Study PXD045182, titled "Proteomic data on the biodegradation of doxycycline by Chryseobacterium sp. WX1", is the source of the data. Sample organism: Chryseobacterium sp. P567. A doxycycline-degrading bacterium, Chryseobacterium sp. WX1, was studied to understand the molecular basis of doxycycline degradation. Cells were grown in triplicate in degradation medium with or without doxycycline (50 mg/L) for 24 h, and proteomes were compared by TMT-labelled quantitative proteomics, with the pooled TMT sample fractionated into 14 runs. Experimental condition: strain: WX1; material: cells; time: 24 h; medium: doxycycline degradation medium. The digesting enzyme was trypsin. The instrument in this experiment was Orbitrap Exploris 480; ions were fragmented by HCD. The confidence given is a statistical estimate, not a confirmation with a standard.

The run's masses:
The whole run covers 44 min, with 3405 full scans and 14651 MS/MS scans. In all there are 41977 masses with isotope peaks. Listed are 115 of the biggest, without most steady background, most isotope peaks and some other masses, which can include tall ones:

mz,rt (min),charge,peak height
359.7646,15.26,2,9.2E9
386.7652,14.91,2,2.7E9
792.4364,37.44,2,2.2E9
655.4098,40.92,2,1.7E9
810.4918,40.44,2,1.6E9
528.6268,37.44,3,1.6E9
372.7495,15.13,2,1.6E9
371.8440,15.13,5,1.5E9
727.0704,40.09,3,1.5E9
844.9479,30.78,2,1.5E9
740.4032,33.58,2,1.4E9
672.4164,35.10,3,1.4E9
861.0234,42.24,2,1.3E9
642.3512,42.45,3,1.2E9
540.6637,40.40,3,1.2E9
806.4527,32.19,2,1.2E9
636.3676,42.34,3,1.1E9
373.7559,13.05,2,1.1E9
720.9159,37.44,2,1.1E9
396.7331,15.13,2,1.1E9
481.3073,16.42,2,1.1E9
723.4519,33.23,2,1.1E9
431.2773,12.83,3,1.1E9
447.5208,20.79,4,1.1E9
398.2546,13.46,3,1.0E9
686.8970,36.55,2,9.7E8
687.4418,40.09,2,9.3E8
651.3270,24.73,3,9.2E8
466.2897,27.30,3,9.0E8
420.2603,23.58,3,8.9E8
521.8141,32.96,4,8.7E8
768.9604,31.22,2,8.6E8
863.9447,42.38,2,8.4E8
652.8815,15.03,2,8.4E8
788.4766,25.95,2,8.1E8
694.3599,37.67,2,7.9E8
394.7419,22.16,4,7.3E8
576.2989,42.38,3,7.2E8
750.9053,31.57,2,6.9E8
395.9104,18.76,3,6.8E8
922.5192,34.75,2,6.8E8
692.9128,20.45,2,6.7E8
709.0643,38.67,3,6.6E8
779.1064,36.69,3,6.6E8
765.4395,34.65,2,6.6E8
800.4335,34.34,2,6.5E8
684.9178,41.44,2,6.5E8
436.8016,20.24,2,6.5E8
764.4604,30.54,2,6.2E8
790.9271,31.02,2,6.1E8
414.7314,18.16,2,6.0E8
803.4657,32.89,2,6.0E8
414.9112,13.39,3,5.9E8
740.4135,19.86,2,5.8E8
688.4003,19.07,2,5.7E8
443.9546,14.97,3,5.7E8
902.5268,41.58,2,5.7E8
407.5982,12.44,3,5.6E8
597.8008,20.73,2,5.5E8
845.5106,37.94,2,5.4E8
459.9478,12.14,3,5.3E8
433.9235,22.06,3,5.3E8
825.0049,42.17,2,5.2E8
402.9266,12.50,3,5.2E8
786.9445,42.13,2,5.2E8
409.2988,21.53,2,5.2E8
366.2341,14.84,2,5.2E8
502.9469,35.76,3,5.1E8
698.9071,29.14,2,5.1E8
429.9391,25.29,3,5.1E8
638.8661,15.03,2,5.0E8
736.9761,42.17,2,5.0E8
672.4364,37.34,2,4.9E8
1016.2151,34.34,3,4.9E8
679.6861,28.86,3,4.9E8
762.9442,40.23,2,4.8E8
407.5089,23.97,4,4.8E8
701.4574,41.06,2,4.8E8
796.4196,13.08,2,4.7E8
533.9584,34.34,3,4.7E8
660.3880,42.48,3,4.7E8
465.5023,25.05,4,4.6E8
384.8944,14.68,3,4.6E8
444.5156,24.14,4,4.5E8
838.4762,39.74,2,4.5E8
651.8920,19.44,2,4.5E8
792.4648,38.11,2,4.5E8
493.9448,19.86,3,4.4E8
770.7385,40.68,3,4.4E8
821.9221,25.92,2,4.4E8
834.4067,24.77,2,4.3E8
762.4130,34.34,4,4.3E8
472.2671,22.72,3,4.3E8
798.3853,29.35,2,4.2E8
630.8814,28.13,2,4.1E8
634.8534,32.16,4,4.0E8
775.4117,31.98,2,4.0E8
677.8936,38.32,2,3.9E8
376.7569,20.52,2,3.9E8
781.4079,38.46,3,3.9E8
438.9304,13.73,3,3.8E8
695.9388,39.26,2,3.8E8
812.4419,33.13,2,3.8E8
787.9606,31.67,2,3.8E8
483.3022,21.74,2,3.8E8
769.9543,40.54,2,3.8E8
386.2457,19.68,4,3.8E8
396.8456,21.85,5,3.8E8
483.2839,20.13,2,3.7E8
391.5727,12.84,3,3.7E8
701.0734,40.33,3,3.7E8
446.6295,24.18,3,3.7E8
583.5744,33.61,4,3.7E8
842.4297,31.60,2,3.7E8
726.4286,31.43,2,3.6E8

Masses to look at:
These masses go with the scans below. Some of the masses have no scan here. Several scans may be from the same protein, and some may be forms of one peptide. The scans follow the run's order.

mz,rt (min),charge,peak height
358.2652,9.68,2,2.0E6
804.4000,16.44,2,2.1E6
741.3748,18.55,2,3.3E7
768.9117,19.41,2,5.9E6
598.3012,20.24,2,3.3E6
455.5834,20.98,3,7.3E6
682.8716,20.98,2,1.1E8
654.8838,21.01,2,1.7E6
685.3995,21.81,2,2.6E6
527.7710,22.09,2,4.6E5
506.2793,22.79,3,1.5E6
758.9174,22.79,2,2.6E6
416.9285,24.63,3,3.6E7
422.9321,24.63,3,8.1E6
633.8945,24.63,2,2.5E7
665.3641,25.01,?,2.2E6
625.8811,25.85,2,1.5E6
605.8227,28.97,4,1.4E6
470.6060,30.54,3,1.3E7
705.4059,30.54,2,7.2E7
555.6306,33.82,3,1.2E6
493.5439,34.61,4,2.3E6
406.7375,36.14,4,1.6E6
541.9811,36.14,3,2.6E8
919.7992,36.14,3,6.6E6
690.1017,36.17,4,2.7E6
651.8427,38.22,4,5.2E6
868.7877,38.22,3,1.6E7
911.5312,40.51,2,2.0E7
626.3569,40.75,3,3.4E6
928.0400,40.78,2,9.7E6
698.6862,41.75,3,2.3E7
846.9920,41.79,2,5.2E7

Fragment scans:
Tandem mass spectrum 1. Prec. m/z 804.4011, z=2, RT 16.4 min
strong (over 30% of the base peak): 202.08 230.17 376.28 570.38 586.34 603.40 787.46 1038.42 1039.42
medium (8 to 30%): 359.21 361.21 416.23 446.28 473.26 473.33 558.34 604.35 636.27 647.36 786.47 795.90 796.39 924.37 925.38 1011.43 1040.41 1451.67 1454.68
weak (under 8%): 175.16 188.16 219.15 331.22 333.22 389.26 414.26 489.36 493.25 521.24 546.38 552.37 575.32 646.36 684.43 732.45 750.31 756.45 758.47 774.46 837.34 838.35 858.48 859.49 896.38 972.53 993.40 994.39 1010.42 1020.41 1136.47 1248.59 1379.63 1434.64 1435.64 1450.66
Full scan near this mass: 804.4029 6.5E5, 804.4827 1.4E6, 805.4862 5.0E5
Peak assignments:
* 376.28 = y1
* 473.33 = y2
* 570.38 = y3
* 684.43 = y4
* 858.48 = y6
* 972.53 = y7
* 361.21 = b1
* 521.24 = b2
* 636.27 = b3
* 750.31 = b4
* 837.34 = b5
* 924.37 = b6
* 1038.42 = b7
* 552.37 = y3-H2O
* 1020.41 = b7-H2O
* 333.22 = a1
* 493.25 = a2
* 896.38 = a6
* 1010.42 = a7
* 230.17 = whole tag
* 925.38 = b6 13C
* 1039.42 = b7 13C
Leading candidate: (tmt)-MC(cam)DNSSNPPK(tmt)
Estimated probability: 99%
Other possibilities: none in contention
Protein: DNA helicase RecQ (recQ, A0A411DQB4, Chryseobacterium indologenes)

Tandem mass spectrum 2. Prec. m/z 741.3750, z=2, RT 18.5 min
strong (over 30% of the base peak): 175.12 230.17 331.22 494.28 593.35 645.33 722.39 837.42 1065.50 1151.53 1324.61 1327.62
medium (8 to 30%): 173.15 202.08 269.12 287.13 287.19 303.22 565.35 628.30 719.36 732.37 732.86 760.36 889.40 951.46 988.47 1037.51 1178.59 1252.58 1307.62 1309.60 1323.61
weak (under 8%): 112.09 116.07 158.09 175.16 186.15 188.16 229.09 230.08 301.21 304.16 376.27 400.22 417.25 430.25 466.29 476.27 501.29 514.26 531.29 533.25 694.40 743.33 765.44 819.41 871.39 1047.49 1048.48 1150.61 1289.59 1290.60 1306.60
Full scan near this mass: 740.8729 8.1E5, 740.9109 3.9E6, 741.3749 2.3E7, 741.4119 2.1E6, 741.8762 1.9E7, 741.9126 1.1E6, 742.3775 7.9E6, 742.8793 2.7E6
Peak assignments:
* 175.12 = y1
* 304.16 = y2
* 417.25 = y3
* 531.29 = y4
* 645.33 = y5
* 760.36 = y6
* 889.40 = y7
* 988.47 = y8
* 1151.53 = y9
* 331.22 = b1
* 494.28 = b2
* 593.35 = b3
* 722.39 = b4
* 837.42 = b5
* 951.46 = b6
* 1065.50 = b7
* 1178.59 = b8
* 1307.62 = b9
* 158.09 = y1-NH3
* 287.13 = y2-NH3
* 400.22 = y3-NH3
* 514.26 = y4-NH3
* 628.30 = y5-NH3
* 743.33 = y6-NH3
* 871.39 = y7-H2O
* 476.27 = b2-H2O
* 819.41 = b5-H2O
* 1047.49 = b7-H2O
* 1048.48 = b7-NH3
* 1290.60 = b9-NH3
* 303.22 = a1
* 466.29 = a2
* 565.35 = a3
* 694.40 = a4
* 1037.51 = a7
* 732.37 = parent-H2O(2+)
* 732.86 = parent-NH3(2+)
* 229.09 = internal-NN
* 230.08 = internal-DN
* 112.09 = imm. R-NH3
* 230.17 = whole tag
Leading candidate: (tmt)-TYVEDNNIER
Estimated probability: 99%
Other possibilities: none in contention
Protein: DNA helicase RecQ (recQ, A0A411DQB4, Chryseobacterium indologenes)

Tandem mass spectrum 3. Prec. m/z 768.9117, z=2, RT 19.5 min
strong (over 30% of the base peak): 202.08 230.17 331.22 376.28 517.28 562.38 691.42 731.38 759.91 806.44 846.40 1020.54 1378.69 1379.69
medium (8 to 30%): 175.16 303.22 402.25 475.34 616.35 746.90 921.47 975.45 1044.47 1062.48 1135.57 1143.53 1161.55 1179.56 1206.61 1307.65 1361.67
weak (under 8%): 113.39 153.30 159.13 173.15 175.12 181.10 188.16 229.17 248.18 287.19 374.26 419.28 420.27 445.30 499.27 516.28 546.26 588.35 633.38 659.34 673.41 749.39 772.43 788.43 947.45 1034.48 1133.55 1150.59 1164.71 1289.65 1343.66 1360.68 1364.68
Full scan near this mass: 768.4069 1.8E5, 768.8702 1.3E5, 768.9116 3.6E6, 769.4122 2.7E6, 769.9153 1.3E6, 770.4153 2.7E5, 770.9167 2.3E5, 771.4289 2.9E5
Peak assignments:
* 376.28 = y1
* 475.34 = y2
* 562.38 = y3
* 691.42 = y4
* 806.44 = y5
* 921.47 = y6
* 1020.54 = y7
* 1135.57 = y8
* 1206.61 = y9
* 331.22 = b1
* 402.25 = b2
* 517.28 = b3
* 616.35 = b4
* 731.38 = b5
* 846.40 = b6
* 975.45 = b7
* 1062.48 = b8
* 1161.55 = b9
* 673.41 = y4-H2O
* 788.43 = y5-H2O
* 499.27 = b3-H2O
* 1044.47 = b8-H2O
* 1143.53 = b9-H2O
* 303.22 = a1
* 374.26 = a2
* 588.35 = a4
* 947.45 = a7
* 1034.48 = a8
* 1133.55 = a9
* 759.91 = parent-H2O(2+)
* 230.17 = whole tag
Leading candidate: (tmt)-TADVDDESVK(tmt)
Estimated probability: 99%
Other possibilities: none in contention
Protein: Probable peptidoglycan glycosyltransferase FtsW (AOB46_13785, A0A0N0ZVW6, Chryseobacterium indologenes)

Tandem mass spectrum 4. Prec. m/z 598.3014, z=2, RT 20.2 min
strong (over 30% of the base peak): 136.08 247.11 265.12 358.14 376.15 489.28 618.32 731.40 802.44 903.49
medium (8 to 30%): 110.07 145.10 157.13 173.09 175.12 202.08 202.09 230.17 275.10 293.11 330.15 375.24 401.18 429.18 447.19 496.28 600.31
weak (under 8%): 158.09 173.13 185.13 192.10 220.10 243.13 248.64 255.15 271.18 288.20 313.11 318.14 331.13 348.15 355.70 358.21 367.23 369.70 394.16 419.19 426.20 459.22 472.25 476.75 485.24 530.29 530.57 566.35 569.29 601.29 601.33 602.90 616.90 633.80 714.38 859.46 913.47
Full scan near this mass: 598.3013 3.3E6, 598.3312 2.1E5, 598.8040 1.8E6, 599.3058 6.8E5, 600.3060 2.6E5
Peak assignments:
* 175.12 = y1
* 288.20 = y2
* 375.24 = y3
* 489.28 = y4
* 618.32 = y5
* 731.40 = y6
* 802.44 = y7
* 903.49 = y8
* 293.11 = b2
* 394.16 = b3
* 158.09 = y1-NH3
* 271.18 = y2-NH3
* 358.21 = y3-NH3
* 472.25 = y4-NH3
* 600.31 = y5-H2O
* 601.29 = y5-NH3
* 714.38 = y6-NH3
* 275.10 = b2-H2O
* 376.15 = b3-H2O
* 447.19 = b4-H2O
* 265.12 = a2
* 145.10 = internal-TA-CO
* 157.13 = internal-AI-CO
* 173.09 = internal-TA
* 185.13 = internal-AI
* 243.13 = internal-IE
* 313.11 = internal-ENS-H2O
* 331.13 = internal-ENS
* 136.08 = imm. Y
Leading candidate: EYTAIENSIR
Estimated probability: 99%
Other possibilities: none in contention
Protein: LemA family protein (EU348_13980, A0A411DPE2, Chryseobacterium indologenes)

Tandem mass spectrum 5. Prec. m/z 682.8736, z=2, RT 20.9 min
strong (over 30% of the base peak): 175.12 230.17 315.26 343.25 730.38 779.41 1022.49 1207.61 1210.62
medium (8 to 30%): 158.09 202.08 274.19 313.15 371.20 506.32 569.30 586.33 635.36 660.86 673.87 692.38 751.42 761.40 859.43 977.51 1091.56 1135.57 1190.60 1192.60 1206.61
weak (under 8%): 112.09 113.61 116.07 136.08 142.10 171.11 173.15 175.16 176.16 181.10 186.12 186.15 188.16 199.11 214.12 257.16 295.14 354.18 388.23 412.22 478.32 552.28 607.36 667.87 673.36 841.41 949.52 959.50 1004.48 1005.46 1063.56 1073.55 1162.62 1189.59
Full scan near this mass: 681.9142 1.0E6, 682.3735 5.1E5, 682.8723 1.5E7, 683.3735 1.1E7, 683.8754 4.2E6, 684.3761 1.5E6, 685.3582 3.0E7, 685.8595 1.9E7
Peak assignments:
* 175.12 = y1
* 274.19 = y2
* 388.23 = y3
* 586.33 = y5
* 673.36 = y6
* 730.38 = y7
* 859.43 = y8
* 1022.49 = y9
* 343.25 = b1
* 506.32 = b2
* 635.36 = b3
* 692.38 = b4
* 779.41 = b5
* 977.51 = b7
* 1091.56 = b8
* 158.09 = y1-NH3
* 257.16 = y2-NH3
* 371.20 = y3-NH3
* 569.30 = y5-NH3
* 841.41 = y8-H2O
* 1004.48 = y9-H2O
* 1005.46 = y9-NH3
* 761.40 = b5-H2O
* 959.50 = b7-H2O
* 1073.55 = b8-H2O
* 315.26 = a1
* 478.32 = a2
* 607.36 = a3
* 751.42 = a5
* 949.52 = a7
* 1063.56 = a8
* 673.87 = parent-H2O(2+)
* 171.11 = internal-PT-CO
* 181.10 = internal-PT-H2O
* 186.12 = internal-NV-CO
* 199.11 = internal-PT
* 214.12 = internal-NV
* 295.14 = internal-PTN-H2O
* 313.15 = internal-PTN
* 412.22 = internal-PTNV
* 112.09 = imm. R-NH3
* 136.08 = imm. Y
* 230.17 = whole tag
Leading candidate: (tmt)-IYEGSPTNVR
Estimated probability: 99%
Other possibilities: none in contention
Protein: TerD family protein (EU348_14705, A0A411DPV6, Chryseobacterium indologenes)

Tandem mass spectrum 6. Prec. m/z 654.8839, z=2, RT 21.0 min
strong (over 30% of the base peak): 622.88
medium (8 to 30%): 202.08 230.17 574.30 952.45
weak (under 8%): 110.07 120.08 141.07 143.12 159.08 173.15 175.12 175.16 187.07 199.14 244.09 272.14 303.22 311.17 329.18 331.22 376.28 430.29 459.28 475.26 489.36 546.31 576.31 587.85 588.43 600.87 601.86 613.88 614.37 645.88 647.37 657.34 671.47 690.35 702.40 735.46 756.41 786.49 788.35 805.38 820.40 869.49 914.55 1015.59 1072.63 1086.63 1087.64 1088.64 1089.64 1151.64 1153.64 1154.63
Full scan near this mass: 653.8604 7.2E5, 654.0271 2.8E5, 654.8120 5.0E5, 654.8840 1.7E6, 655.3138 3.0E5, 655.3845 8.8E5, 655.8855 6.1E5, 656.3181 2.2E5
Peak assignments:
* 376.28 = y1
* 489.36 = y2
* 588.43 = y3
* 735.46 = y4
* 331.22 = b1
* 459.28 = b2
* 574.30 = b3
* 820.40 = b5
* 671.47 = y4-CH4SO
* 786.49 = y5-CH4SO
* 914.55 = y6-CH4SO
* 657.34 = b4-CH4SO
* 756.41 = b5-CH4SO
* 869.49 = b6-CH4SO
* 303.22 = a1
* 546.31 = a3
* 622.88 = parent-CH4SO(2+)
* 645.88 = parent-H2O(2+)
* 230.17 = whole tag
Leading candidate: (tmt)-TQDM(ox)VLK(tmt)
Estimated probability: 90%
Other possibilities: none in contention
Protein: DNA helicase RecQ (recQ, A0A411DQB4, Chryseobacterium indologenes)

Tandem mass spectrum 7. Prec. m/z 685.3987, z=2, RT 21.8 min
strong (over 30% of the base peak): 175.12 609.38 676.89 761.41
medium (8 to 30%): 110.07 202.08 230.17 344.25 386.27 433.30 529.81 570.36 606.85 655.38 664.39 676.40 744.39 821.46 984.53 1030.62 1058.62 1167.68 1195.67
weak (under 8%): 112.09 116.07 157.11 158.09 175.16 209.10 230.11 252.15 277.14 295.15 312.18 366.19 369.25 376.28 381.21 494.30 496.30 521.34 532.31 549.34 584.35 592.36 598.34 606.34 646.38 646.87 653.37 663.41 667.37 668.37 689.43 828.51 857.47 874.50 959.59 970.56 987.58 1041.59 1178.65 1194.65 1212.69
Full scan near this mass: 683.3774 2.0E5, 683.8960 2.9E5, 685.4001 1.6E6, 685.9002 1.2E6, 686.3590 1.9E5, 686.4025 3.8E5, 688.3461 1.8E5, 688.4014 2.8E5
Peak assignments:
* 175.12 = y1
* 312.18 = y2
* 496.30 = y4
* 609.38 = y5
* 821.46 = y7
* 984.53 = y8
* 386.27 = b1
* 549.34 = b2
* 646.38 = b3
* 761.41 = b4
* 381.21 = b4(2+)
* 874.50 = b5
* 987.58 = b6
* 494.30 = b6(2+)
* 1058.62 = b7
* 529.81 = b7(2+)
* 1195.67 = b8
* 598.34 = b8(2+)
* 157.11 = y1-H2O
* 158.09 = y1-NH3
* 295.15 = y2-NH3
* 366.19 = y3-NH3
* 592.36 = y5-NH3
* 532.31 = b2-NH3
* 744.39 = b4-NH3
* 857.47 = b5-NH3
* 970.56 = b6-NH3
* 1041.59 = b7-NH3
* 1178.65 = b8-NH3
* 521.34 = a2
* 959.59 = a6
* 1030.62 = a7
* 1167.68 = a8
* 676.40 = parent-H2O(2+)
* 676.89 = parent-NH3(2+)
* 209.10 = internal-AH
* 110.07 = imm. H
* 112.09 = imm. R-NH3
* 230.17 = whole tag
Leading candidate: (tmt)-RYPDLLAHR
Estimated probability: 50%
Other possibilities: (tmt)-RYPDLIAHR (prob. 50%)
The sequence fits with Ile and with Leu.
Protein: Ribonuclease R (rnr, A0AAD0YXZ3, Chryseobacterium indologenes)

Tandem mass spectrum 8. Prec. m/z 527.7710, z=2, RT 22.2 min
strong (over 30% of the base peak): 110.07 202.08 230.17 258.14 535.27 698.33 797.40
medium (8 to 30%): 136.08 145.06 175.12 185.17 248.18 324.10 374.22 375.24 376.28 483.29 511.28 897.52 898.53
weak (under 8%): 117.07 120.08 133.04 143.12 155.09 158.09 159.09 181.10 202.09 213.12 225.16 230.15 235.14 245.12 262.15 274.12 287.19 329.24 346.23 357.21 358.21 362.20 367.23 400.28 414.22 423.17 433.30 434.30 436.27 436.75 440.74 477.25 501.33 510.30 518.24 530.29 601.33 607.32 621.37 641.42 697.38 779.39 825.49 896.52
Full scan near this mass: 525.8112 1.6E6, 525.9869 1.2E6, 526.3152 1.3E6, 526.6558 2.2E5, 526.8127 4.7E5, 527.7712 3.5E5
Peak assignments:
* 175.12 = y1
* 262.15 = y2
* 375.24 = y3
* 535.27 = y4
* 698.33 = y5
* 797.40 = y6
* 145.06 = b2
* 258.14 = b3
* 357.21 = b4
* 158.09 = y1-NH3
* 245.12 = y2-NH3
* 358.21 = y3-NH3
* 518.24 = y4-NH3
* 779.39 = y6-H2O
* 117.07 = a2
* 230.15 = a3
* 423.17 = internal-VYC(cam)
* 133.04 = imm. C(cam)
* 136.08 = imm. Y
Leading candidate: SGIVYC(cam)LSR
Estimated probability: 99%
Other possibilities: none in contention
Protein: DNA helicase RecQ (recQ, A0A411DQB4, Chryseobacterium indologenes)

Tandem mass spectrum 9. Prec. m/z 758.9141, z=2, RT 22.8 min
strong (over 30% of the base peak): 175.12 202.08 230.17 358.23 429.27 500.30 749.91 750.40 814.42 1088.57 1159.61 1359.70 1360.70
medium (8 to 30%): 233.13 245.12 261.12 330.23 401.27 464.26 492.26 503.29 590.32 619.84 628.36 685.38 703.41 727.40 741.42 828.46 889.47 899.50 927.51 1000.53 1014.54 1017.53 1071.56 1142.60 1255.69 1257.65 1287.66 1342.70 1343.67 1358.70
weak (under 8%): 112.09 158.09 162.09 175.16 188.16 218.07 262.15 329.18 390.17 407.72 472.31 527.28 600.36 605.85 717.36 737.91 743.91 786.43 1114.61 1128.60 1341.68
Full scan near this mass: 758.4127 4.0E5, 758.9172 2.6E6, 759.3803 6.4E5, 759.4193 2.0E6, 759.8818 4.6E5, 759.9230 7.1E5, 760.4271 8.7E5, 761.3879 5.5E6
Peak assignments:
* 175.12 = y1
* 262.15 = y2
* 503.29 = y5
* 590.32 = y6
* 703.41 = y7
* 889.47 = y9
* 1017.53 = y10
* 1088.57 = y11
* 1159.61 = y12
* 358.23 = b1
* 429.27 = b2
* 500.30 = b3
* 628.36 = b4
* 685.38 = b5
* 814.42 = b6
* 927.51 = b7
* 1014.54 = b8
* 1071.56 = b9
* 1142.60 = b10
* 1255.69 = b11
* 158.09 = y1-NH3
* 245.12 = y2-NH3
* 330.23 = a1
* 401.27 = a2
* 472.31 = a3
* 600.36 = a4
* 786.43 = a6
* 1114.61 = a10
* 749.91 = parent-H2O(2+)
* 750.40 = parent-NH3(2+)
* 329.18 = internal-LSGA
* 112.09 = imm. R-NH3
* 230.17 = whole tag
Leading candidate: (tmt)-QAAQGELSGALSR
Estimated probability: 99%
Other possibilities: none in contention
Protein: LemA family protein (EU348_13980, A0A411DPE2, Chryseobacterium indologenes)

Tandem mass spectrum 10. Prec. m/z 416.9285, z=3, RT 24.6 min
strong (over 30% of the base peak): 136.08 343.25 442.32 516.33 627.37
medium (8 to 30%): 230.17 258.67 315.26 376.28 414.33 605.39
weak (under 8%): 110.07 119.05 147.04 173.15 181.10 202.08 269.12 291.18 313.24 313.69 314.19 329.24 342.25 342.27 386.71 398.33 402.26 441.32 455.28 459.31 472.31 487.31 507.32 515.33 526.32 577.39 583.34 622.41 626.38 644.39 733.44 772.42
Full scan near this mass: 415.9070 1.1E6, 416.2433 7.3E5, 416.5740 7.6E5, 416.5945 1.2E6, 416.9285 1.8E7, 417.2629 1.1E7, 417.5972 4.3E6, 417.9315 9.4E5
Peak assignments:
* 376.28 = y1
* 459.31 = y2
* 516.33 = y3
* 258.67 = y3(2+)
* 644.39 = y4
* 343.25 = b1
* 442.32 = b2
* 605.39 = b3
* 733.44 = b4
* 626.38 = y4-H2O
* 627.37 = y4-NH3
* 313.69 = y4-H2O(2+)
* 314.19 = y4-NH3(2+)
* 315.26 = a1
* 414.33 = a2
* 577.39 = a3
* 269.12 = internal-QGT(-h2o)
* 136.08 = imm. Y
* 230.17 = whole tag
Leading candidate: (tmt)-IVYQGT(-h2o)K(tmt)
Estimated probability: 90%
Other possibilities: none in contention
Protein: DNA helicase RecQ (recQ, A0A411DQB4, Chryseobacterium indologenes)

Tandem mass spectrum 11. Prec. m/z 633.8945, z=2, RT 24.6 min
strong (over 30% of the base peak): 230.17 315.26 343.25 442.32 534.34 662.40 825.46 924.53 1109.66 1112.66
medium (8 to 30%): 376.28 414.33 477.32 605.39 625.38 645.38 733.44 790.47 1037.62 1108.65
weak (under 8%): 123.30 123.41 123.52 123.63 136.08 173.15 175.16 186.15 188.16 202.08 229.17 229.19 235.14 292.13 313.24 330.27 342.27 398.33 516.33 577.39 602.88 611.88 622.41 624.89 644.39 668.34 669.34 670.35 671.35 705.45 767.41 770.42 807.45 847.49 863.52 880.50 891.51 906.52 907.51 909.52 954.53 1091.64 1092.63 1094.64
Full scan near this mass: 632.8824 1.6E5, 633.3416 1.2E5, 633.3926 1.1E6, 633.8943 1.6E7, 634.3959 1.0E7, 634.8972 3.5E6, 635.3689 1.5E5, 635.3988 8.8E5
Relative to scan 10, the neutral mass is about 18.01 Da heavier. The peaks in common include that scan's b1, b2, b3, b4 and y1. Moved by the same mass: that scan's y2 to 477.32, y3 to 534.34, y4 to 662.40.
Peak assignments:
* 376.28 = y1
* 477.32 = y2
* 534.34 = y3
* 662.40 = y4
* 825.46 = y5
* 924.53 = y6
* 343.25 = b1
* 442.32 = b2
* 605.39 = b3
* 733.44 = b4
* 790.47 = b5
* 891.51 = b6
* 516.33 = y3-H2O
* 644.39 = y4-H2O
* 645.38 = y4-NH3
* 807.45 = y5-H2O
* 906.52 = y6-H2O
* 907.51 = y6-NH3
* 315.26 = a1
* 414.33 = a2
* 577.39 = a3
* 705.45 = a4
* 863.52 = a6
* 624.89 = parent-H2O(2+)
* 625.38 = parent-NH3(2+)
* 292.13 = internal-YQ
* 136.08 = imm. Y
* 230.17 = whole tag
Leading candidate: (tmt)-IVYQGTK(tmt)
Estimated probability: 99%
Other possibilities: none in contention
Protein: DNA helicase RecQ (recQ, A0A411DQB4, Chryseobacterium indologenes)

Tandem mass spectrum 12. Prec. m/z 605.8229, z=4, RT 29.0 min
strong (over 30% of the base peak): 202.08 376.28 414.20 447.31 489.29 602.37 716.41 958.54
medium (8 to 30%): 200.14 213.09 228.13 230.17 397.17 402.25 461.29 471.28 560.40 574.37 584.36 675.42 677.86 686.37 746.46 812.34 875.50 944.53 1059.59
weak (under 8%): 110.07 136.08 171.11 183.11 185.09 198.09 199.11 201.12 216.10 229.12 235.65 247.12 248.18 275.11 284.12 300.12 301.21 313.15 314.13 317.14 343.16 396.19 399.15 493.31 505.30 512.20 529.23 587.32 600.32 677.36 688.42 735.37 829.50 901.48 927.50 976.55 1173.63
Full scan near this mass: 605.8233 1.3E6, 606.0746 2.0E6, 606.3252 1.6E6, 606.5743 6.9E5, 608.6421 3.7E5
Peak assignments:
* 376.28 = y1
* 447.31 = y2
* 560.40 = y3
* 675.42 = y4
* 301.21 = b1
* 402.25 = b2
* 489.29 = b3
* 602.37 = b4
* 716.41 = b5
* 829.50 = b6
* 944.53 = b7
* 471.28 = b3-H2O
* 584.36 = b4-H2O
* 927.50 = b7-NH3
* 461.29 = a3
* 574.37 = a4
* 688.42 = a5
* 171.11 = internal-PT-CO
* 183.11 = internal-SI-H2O
* 185.09 = internal-DP-CO
* 198.09 = internal-TN-H2O
* 199.11 = internal-PT
* 200.14 = internal-IN-CO
* 201.12 = internal-SI
* 213.09 = internal-DP
* 216.10 = internal-TN
* 228.13 = internal-IN
* 229.12 = internal-ID
* 313.15 = internal-PTN
* 314.13 = internal-DPT
* 343.16 = internal-NID
* 230.17 = whole tag
Leading candidate: (tmt)-ATSINIDPTNMTEQDIAK(tmt)
Estimated probability: 99%
Other possibilities: none in contention
Protein: a variant or close relative of LemA family protein (EU348_13980, A0A411DPE2, Chryseobacterium indologenes)

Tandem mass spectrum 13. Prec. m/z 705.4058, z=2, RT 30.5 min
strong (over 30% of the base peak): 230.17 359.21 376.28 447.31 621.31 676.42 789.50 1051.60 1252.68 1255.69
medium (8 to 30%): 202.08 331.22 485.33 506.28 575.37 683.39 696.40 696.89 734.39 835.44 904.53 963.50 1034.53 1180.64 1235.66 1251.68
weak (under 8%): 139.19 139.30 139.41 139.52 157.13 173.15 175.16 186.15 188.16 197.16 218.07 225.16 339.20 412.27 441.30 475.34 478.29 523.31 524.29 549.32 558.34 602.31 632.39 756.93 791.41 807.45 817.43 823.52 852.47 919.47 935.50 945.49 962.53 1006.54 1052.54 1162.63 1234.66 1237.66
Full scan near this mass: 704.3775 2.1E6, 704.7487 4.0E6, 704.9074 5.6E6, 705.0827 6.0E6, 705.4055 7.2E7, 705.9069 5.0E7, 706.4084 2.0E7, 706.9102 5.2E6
Peak assignments:
* 376.28 = y1
* 447.31 = y2
* 575.37 = y3
* 676.42 = y4
* 789.50 = y5
* 904.53 = y6
* 1051.60 = y7
* 359.21 = b1
* 506.28 = b2
* 621.31 = b3
* 734.39 = b4
* 835.44 = b5
* 963.50 = b6
* 1034.53 = b7
* 558.34 = y3-NH3
* 817.43 = b5-H2O
* 945.49 = b6-H2O
* 331.22 = a1
* 478.29 = a2
* 807.45 = a5
* 935.50 = a6
* 1006.54 = a7
* 696.40 = parent-H2O(2+)
* 696.89 = parent-NH3(2+)
* 230.17 = whole tag
Leading candidate: (tmt)-EFDLTQAK(tmt)
Estimated probability: 99%
Other possibilities: none in contention
Protein: DNA helicase RecQ (recQ, A0A411DQB4, Chryseobacterium indologenes)

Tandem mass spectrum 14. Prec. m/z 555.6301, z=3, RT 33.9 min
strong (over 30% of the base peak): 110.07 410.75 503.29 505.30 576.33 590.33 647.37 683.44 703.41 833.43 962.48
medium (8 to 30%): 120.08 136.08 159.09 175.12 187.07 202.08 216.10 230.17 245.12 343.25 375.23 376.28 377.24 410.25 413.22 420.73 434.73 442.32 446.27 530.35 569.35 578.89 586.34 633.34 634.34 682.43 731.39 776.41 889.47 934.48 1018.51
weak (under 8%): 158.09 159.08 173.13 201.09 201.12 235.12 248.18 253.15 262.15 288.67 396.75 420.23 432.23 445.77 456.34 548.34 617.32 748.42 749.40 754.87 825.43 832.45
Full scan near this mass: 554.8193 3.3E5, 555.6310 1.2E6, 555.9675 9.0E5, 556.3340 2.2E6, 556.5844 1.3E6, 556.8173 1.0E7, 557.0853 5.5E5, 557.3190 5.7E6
Relative to scan 9, the neutral mass is about 148.05 Da heavier. Recurring here: that scan's y1, y2, y5, y6, y7 and y9. Moved by the same mass: that scan's b4 to 776.41 (b5 here), b5 to 833.43 (b6 here), b6 to 962.48 (b7 here).
Peak assignments:
* 175.12 = y1
* 262.15 = y2
* 375.23 = y3
* 446.27 = y4
* 503.29 = y5
* 590.33 = y6
* 703.41 = y7
* 832.45 = y8
* 889.47 = y9
* 1018.51 = y10
* 377.24 = b1
* 505.30 = b2
* 576.33 = b3
* 647.37 = b4
* 776.41 = b5
* 833.43 = b6
* 962.48 = b7
* 158.09 = y1-NH3
* 245.12 = y2-NH3
* 548.34 = a3
* 748.42 = a5
* 934.48 = a7
* 159.08 = internal-Q(deam)G-CO
* 173.13 = internal-LS-CO
* 187.07 = internal-Q(deam)G
* 201.09 = internal-AQ(deam)
* 201.12 = internal-LS
* 216.10 = internal-SGA
* 120.08 = imm. F
* 230.17 = whole tag
Leading candidate: (tmt)-FQAAQ(deam)GELSGALSR
Estimated probability: 99%
Other possibilities: none in contention
Protein: LemA family protein (EU348_13980, A0A411DPE2, Chryseobacterium indologenes)

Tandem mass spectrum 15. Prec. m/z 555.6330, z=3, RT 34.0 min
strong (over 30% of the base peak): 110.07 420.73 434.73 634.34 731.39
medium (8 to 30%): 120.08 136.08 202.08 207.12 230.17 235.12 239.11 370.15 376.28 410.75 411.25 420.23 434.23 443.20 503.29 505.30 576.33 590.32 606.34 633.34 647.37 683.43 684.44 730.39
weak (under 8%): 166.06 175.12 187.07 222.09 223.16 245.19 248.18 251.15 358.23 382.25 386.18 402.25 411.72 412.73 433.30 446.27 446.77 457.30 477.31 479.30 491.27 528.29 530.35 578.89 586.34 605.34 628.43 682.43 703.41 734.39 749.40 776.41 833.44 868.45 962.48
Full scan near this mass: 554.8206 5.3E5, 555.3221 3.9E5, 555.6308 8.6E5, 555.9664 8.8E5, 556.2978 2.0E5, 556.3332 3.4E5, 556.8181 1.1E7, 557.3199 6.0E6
Same precursor as scan 14 and at about the same time. The peaks in common include that scan's b5, b6, b7, y1, y4, y5, y6 and y7.
Peak assignments:
* 175.12 = y1
* 446.27 = y4
* 503.29 = y5
* 590.32 = y6
* 703.41 = y7
* 505.30 = b2
* 576.33 = b3
* 647.37 = b4
* 776.41 = b5
* 833.44 = b6
* 962.48 = b7
* 120.08 = imm. F
* 230.17 = whole tag
Leading candidate: (tmt)-FQAAQ(deam)GELSGALSR
Estimated probability: 99%
Other possibilities: none in contention
Protein: LemA family protein (EU348_13980, A0A411DPE2, Chryseobacterium indologenes)

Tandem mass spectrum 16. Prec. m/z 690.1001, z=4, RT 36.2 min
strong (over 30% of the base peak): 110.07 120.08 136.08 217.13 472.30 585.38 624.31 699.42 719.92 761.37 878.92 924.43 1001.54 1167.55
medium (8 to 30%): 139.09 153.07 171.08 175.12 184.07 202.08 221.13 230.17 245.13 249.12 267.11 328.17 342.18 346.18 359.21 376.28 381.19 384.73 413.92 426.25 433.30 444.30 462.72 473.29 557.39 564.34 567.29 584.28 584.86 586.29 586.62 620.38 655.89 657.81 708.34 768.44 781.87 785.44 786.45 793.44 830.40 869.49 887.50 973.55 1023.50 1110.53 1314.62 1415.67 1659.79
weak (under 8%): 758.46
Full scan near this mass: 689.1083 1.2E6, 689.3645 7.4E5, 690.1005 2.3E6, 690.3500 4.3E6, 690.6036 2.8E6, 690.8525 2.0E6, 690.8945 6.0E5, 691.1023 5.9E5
Peak assignments:
* 175.12 = y1
* 567.29 = y5
* 624.31 = y6
* 761.37 = y7
* 381.19 = y7(2+)
* 924.43 = y8
* 462.72 = y8(2+)
* 1023.50 = y9
* 1314.62 = y12
* 657.81 = y12(2+)
* 1415.67 = y13
* 708.34 = y13(2+)
* 781.87 = y14(2+)
* 1659.79 = y15
* 830.40 = y15(2+)
* 878.92 = y16(2+)
* 586.29 = y16(3+)
* 359.21 = b1
* 472.30 = b2
* 585.38 = b3
* 699.42 = b4
* 786.45 = b5
* 887.50 = b6
* 1001.54 = b7
* 768.44 = b5-H2O
* 869.49 = b6-H2O
* 444.30 = a2
* 557.39 = a3
* 758.46 = a5
* 973.55 = a7
* 217.13 = internal-PF-CO
* 221.13 = internal-FT-CO
* 245.13 = internal-PF
* 249.12 = internal-FT
* 328.17 = internal-PFT-H2O
* 342.18 = internal-PPF
* 346.18 = internal-PFT
* 110.07 = imm. H
* 120.08 = imm. F
* 136.08 = imm. Y
* 230.17 = whole tag
* 586.62 = y16(3+) 13C
Leading candidate: (tmt)-ELINSTNPPFTYGAVYHGGTYAR
Estimated probability: 99%
Other possibilities: none in contention
Protein: Insulinase family protein (EG352_10860, A0AAD0YVX6, Chryseobacterium indologenes)

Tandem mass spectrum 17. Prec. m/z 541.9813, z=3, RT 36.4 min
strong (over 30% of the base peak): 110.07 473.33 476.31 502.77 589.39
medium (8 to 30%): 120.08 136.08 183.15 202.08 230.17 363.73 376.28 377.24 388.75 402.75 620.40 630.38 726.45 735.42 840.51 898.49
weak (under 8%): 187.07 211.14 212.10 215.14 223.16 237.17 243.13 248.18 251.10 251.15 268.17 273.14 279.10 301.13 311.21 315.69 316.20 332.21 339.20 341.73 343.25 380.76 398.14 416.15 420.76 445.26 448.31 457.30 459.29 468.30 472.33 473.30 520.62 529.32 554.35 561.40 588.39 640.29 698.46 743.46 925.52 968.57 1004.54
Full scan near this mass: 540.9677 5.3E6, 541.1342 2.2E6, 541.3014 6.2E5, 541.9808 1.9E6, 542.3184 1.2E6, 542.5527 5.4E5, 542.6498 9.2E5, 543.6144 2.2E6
Peak assignments:
* 376.28 = y1
* 473.33 = y2
* 237.17 = y2(2+)
* 620.40 = y3
* 735.42 = y4
* 898.49 = y5
* 377.24 = b1
* 476.31 = b2
* 589.39 = b3
* 726.45 = b4
* 363.73 = b4(2+)
* 445.26 = b5(2+)
* 1004.54 = b6
* 502.77 = b6(2+)
* 448.31 = a2
* 561.40 = a3
* 698.46 = a4
* 223.16 = internal-IH-CO
* 251.10 = internal-YD-CO
* 251.15 = internal-IH
* 273.14 = internal-HY-CO
* 279.10 = internal-YD
* 301.13 = internal-HY
* 416.15 = internal-HYD
* 110.07 = imm. H
* 120.08 = imm. F
* 136.08 = imm. Y
* 230.17 = whole tag
Leading candidate: (tmt)-FVIHYDFPK(tmt)
Estimated probability: 99%
Other possibilities: none in contention
Protein: DNA helicase RecQ (recQ, A0A411DQB4, Chryseobacterium indologenes)

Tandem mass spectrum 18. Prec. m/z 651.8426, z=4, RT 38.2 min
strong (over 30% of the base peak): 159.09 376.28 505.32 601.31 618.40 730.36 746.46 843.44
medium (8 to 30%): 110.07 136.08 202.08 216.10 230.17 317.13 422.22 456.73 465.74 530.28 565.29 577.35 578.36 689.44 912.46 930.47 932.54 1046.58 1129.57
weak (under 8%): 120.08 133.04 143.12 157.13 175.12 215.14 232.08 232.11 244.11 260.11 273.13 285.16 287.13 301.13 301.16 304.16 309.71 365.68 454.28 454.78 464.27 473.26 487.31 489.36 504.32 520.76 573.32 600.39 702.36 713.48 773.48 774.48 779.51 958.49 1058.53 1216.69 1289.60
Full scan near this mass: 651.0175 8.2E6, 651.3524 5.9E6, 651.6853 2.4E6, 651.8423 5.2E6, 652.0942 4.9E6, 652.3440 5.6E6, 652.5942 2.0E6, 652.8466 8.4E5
Peak assignments:
* 376.28 = y1
* 505.32 = y2
* 618.40 = y3
* 309.71 = y3(2+)
* 689.44 = y4
* 746.46 = y5
* 932.54 = y6
* 1046.58 = y7
* 1216.69 = y9
* 473.26 = b2
* 530.28 = b3
* 601.31 = b4
* 730.36 = b5
* 843.44 = b6
* 930.47 = b7
* 1058.53 = b8
* 1129.57 = b9
* 1289.60 = b10
* 487.31 = y2-H2O
* 600.39 = y3-H2O
* 912.46 = b7-H2O
* 573.32 = a4
* 702.36 = a5
* 216.10 = internal-SQ
* 232.08 = internal-AC(cam)
* 232.11 = internal-C(cam)V-CO
* 244.11 = internal-WG
* 260.11 = internal-C(cam)V
* 273.13 = internal-NW-CO
* 285.16 = internal-GIN
* 287.13 = internal-SQA
* 301.13 = internal-NW
* 317.13 = internal-C(cam)VG
* 133.04 = imm. C(cam)
* 159.09 = imm. W
* 230.17 = whole tag
Leading candidate: (tmt)-ENGAELSQAC(cam)VGINWGAIEK(tmt)
Estimated probability: 99%
Other possibilities: none in contention
Protein: TerD family protein (EU348_14705, A0A411DPV6, Chryseobacterium indologenes)

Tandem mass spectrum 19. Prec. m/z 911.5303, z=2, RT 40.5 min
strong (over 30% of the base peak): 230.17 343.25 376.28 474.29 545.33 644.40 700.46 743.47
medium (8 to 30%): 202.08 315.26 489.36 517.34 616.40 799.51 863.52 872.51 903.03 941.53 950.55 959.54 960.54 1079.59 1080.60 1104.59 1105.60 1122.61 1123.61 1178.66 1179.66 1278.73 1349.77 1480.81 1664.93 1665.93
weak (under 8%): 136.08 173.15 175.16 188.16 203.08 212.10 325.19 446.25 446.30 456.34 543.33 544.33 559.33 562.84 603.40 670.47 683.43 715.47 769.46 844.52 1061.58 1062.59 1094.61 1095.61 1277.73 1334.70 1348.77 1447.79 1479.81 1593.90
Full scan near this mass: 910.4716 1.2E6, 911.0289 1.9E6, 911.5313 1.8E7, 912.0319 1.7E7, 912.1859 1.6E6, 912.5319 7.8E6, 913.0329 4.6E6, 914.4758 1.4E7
Peak assignments:
* 376.28 = y1
* 489.36 = y2
* 603.40 = y3
* 700.46 = y4
* 863.52 = y5
* 950.55 = y6
* 1079.59 = y7
* 1178.66 = y8
* 1277.73 = y9
* 1348.77 = y10
* 1479.81 = y11
* 343.25 = b1
* 474.29 = b2
* 545.33 = b3
* 644.40 = b4
* 743.47 = b5
* 872.51 = b6
* 959.54 = b7
* 1122.61 = b8
* 683.43 = y4-NH3
* 1061.58 = y7-H2O
* 941.53 = b7-H2O
* 1104.59 = b8-H2O
* 315.26 = a1
* 446.30 = a2
* 517.34 = a3
* 616.40 = a4
* 715.47 = a5
* 844.52 = a6
* 1094.61 = a8
* 203.08 = internal-MA
* 212.10 = internal-PN
* 325.19 = internal-PNL
* 136.08 = imm. Y
* 230.17 = whole tag
* 960.54 = b7 13C
* 1062.59 = y7-H2O 13C
* 1080.60 = y7 13C
* 1123.61 = b8 13C
* 1179.66 = y8 13C
Leading candidate: (tmt)-LMAVVESYPNLK(tmt)
Estimated probability: 99%
Other possibilities: none in contention
Protein: LemA family protein (EU348_13980, A0A411DPE2, Chryseobacterium indologenes)

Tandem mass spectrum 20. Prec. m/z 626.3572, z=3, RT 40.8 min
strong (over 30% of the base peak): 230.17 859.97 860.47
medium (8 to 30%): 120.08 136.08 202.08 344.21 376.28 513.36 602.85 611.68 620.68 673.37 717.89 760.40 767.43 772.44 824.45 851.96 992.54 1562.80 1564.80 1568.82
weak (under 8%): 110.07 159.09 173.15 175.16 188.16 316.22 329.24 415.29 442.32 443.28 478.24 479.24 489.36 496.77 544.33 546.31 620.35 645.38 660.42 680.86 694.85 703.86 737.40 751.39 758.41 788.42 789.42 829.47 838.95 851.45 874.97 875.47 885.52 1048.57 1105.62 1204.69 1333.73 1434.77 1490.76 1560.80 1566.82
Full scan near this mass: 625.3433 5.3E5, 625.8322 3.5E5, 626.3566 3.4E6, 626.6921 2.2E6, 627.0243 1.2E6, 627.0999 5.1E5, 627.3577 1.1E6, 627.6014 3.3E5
Peak assignments: -
Leading candidate: unassigned

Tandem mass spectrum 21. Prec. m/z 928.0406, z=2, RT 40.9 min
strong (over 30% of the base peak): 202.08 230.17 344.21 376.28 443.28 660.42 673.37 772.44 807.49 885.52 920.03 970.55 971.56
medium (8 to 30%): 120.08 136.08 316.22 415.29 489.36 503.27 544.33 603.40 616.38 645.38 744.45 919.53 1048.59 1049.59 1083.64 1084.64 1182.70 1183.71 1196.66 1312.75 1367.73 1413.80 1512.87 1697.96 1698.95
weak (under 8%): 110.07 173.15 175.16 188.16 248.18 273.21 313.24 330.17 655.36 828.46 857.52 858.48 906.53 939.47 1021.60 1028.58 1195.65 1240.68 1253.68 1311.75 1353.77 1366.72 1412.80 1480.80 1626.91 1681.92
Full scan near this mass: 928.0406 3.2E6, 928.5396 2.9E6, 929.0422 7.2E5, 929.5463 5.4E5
Peak assignments:
* 376.28 = y1
* 489.36 = y2
* 603.40 = y3
* 660.42 = y4
* 807.49 = y5
* 970.55 = y6
* 1083.64 = y7
* 1182.70 = y8
* 1311.75 = y9
* 1412.80 = y10
* 344.21 = b1
* 443.28 = b2
* 544.33 = b3
* 673.37 = b4
* 772.44 = b5
* 885.52 = b6
* 1048.59 = b7
* 1195.65 = b8
* 1366.72 = b10
* 655.36 = b4-H2O
* 316.22 = a1
* 415.29 = a2
* 645.38 = a4
* 744.45 = a5
* 857.52 = a6
* 919.53 = parent-NH3(2+)
* 330.17 = internal-VTE
* 120.08 = imm. F
* 136.08 = imm. Y
* 230.17 = whole tag
* 971.56 = y6 13C
* 1049.59 = b7 13C
* 1084.64 = y7 13C
Leading candidate: (tmt)-NVTEVIYFGNLK(tmt)
Estimated probability: 99%
Other possibilities: none in contention
Protein: TerD family protein (EU348_14705, A0A411DPV6, Chryseobacterium indologenes)

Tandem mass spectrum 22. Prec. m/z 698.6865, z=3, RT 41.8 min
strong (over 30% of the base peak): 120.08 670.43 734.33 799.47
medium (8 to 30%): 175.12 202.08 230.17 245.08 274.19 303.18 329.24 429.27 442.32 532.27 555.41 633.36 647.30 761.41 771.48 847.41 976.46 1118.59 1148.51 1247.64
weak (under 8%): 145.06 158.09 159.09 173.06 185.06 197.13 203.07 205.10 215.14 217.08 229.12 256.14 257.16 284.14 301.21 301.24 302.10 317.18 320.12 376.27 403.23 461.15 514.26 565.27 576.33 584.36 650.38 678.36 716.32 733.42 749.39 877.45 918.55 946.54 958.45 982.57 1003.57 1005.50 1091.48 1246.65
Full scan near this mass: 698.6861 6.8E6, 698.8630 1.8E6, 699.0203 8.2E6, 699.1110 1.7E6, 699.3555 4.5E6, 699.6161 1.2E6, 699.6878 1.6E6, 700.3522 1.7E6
Peak assignments:
* 175.12 = y1
* 274.19 = y2
* 403.23 = y3
* 532.27 = y4
* 647.30 = y5
* 734.33 = y6
* 847.41 = y7
* 976.46 = y8
* 1091.48 = y9
* 1148.51 = y10
* 329.24 = b1
* 442.32 = b2
* 555.41 = b3
* 670.43 = b4
* 799.47 = b5
* 946.54 = b6
* 1003.57 = b7
* 1118.59 = b8
* 1247.64 = b9
* 158.09 = y1-NH3
* 257.16 = y2-NH3
* 514.26 = y4-H2O
* 716.32 = y6-H2O
* 958.45 = y8-H2O
* 301.24 = a1
* 771.48 = a5
* 918.55 = a6
* 145.06 = internal-GD-CO
* 173.06 = internal-GD
* 185.06 = internal-SD-H2O
* 203.07 = internal-SD
* 205.10 = internal-FG
* 217.08 = internal-DE-CO
* 229.12 = internal-LD
* 245.08 = internal-DE
* 302.10 = internal-GDE
* 320.12 = internal-FGD
* 461.15 = internal-SDEE
* 120.08 = imm. F
* 230.17 = whole tag
Leading candidate: (tmt)-VLLDEFGDELSDEEVR
Estimated probability: 99%
Other possibilities: none in contention
Protein: DNA helicase RecQ (recQ, A0A411DQB4, Chryseobacterium indologenes)

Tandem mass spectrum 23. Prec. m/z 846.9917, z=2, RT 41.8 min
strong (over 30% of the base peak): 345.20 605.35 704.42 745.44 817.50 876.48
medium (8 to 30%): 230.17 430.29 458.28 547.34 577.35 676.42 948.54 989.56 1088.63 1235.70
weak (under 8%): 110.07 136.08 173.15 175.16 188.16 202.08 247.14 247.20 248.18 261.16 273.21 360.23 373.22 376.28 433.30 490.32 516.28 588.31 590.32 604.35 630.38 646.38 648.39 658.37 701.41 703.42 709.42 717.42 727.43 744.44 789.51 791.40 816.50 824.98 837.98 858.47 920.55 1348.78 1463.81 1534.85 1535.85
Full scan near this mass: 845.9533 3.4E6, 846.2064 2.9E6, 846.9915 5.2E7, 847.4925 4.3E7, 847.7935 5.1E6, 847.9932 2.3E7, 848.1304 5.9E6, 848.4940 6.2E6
Peak assignments:
* 376.28 = y1
* 433.30 = y2
* 490.32 = y3
* 547.34 = y4
* 648.39 = y5
* 745.44 = y6
* 373.22 = y6(2+)
* 876.48 = y7
* 989.56 = y8
* 1088.63 = y9
* 1235.70 = y10
* 1348.78 = y11
* 345.20 = b1
* 458.28 = b2
* 605.35 = b3
* 704.42 = b4
* 817.50 = b5
* 948.54 = b6
* 630.38 = y5-H2O
* 727.43 = y6-H2O
* 858.47 = y7-H2O
* 430.29 = a2
* 577.35 = a3
* 676.42 = a4
* 789.51 = a5
* 920.55 = a6
* 837.98 = parent-H2O(2+)
* 247.14 = internal-FV
* 261.16 = internal-IF
* 360.23 = internal-IFV
* 230.17 = whole tag
Leading candidate: (tmt)-DIFVLMPTGGGK(tmt)
Estimated probability: 99%
Other possibilities: none in contention
Protein: DNA helicase RecQ (recQ, A0A411DQB4, Chryseobacterium indologenes)

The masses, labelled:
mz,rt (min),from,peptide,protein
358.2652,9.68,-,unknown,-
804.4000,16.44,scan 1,(tmt)-MC(cam)DNSSNPPK(tmt),recQ
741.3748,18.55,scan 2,(tmt)-TYVEDNNIER,recQ
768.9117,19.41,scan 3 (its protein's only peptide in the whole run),(tmt)-TADVDDESVK(tmt),Probable peptidoglycan glycosyltransferase FtsW (A0A0N0ZVW6) (rests on one peptide)
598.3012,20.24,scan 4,EYTAIENSIR,LemA family protein (A0A411DPE2)
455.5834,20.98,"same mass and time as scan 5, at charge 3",(tmt)-IYEGSPTNVR,TerD family protein (A0A411DPV6)
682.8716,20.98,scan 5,(tmt)-IYEGSPTNVR,TerD family protein (A0A411DPV6)
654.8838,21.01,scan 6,(tmt)-TQDM(ox)VLK(tmt),recQ
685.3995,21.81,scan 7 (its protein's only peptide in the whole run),(tmt)-RYPDLLAHR (I or L uncertain),rnr (rests on one peptide)
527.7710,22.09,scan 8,SGIVYC(cam)LSR,recQ
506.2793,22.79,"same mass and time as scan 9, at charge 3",(tmt)-QAAQGELSGALSR,LemA family protein (A0A411DPE2)
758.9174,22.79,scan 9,(tmt)-QAAQGELSGALSR,LemA family protein (A0A411DPE2)
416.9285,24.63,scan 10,(tmt)-IVYQGT(-h2o)K(tmt),recQ
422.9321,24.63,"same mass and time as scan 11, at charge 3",(tmt)-IVYQGTK(tmt),recQ
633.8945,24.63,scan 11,(tmt)-IVYQGTK(tmt),recQ
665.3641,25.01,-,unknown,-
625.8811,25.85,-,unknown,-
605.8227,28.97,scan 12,(tmt)-ATSINIDPTNMTEQDIAK(tmt),a variant or close relative of LemA family protein (A0A411DPE2)
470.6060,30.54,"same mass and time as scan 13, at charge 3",(tmt)-EFDLTQAK(tmt),recQ
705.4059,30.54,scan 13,(tmt)-EFDLTQAK(tmt),recQ
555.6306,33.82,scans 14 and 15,(tmt)-FQAAQ(deam)GELSGALSR,LemA family protein (A0A411DPE2)
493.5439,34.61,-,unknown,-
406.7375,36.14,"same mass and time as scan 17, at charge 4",(tmt)-FVIHYDFPK(tmt),recQ
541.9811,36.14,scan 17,(tmt)-FVIHYDFPK(tmt),recQ
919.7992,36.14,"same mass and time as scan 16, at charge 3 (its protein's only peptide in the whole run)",(tmt)-ELINSTNPPFTYGAVYHGGTYAR,Insulinase family protein (A0AAD0YVX6) (rests on one peptide)
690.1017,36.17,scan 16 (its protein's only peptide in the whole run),(tmt)-ELINSTNPPFTYGAVYHGGTYAR,Insulinase family protein (A0AAD0YVX6) (rests on one peptide)
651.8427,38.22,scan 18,(tmt)-ENGAELSQAC(cam)VGINWGAIEK(tmt),TerD family protein (A0A411DPV6)
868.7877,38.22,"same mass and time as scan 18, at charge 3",(tmt)-ENGAELSQAC(cam)VGINWGAIEK(tmt),TerD family protein (A0A411DPV6)
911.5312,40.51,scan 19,(tmt)-LMAVVESYPNLK(tmt),LemA family protein (A0A411DPE2)
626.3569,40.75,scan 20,unknown,-
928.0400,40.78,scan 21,(tmt)-NVTEVIYFGNLK(tmt),TerD family protein (A0A411DPV6)
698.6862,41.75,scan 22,(tmt)-VLLDEFGDELSDEEVR,recQ
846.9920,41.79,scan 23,(tmt)-DIFVLMPTGGGK(tmt),recQ

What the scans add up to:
- Scans 1, 2, 6, 8, 10, 11, 13, 17, 22 and 23: 9 peptides of DNA helicase RecQ (recQ, A0A411DQB4, Chryseobacterium indologenes). These scans cover residues 37-48, 236-244, 305-313, 400-409, 518-525, 609-625, 668-674 and 707-722 of its 734 residues.
- Scans 4, 9, 12, 14, 15 and 19: 5 peptides of LemA family protein (EU348_13980, A0A411DPE2, Chryseobacterium indologenes) or of its close relatives.
- Scans 5, 18 and 21: 3 peptides of TerD family protein (EU348_14705, A0A411DPV6, Chryseobacterium indologenes). These scans cover residues 16-35, 60-71 and 135-144 of its 202 residues.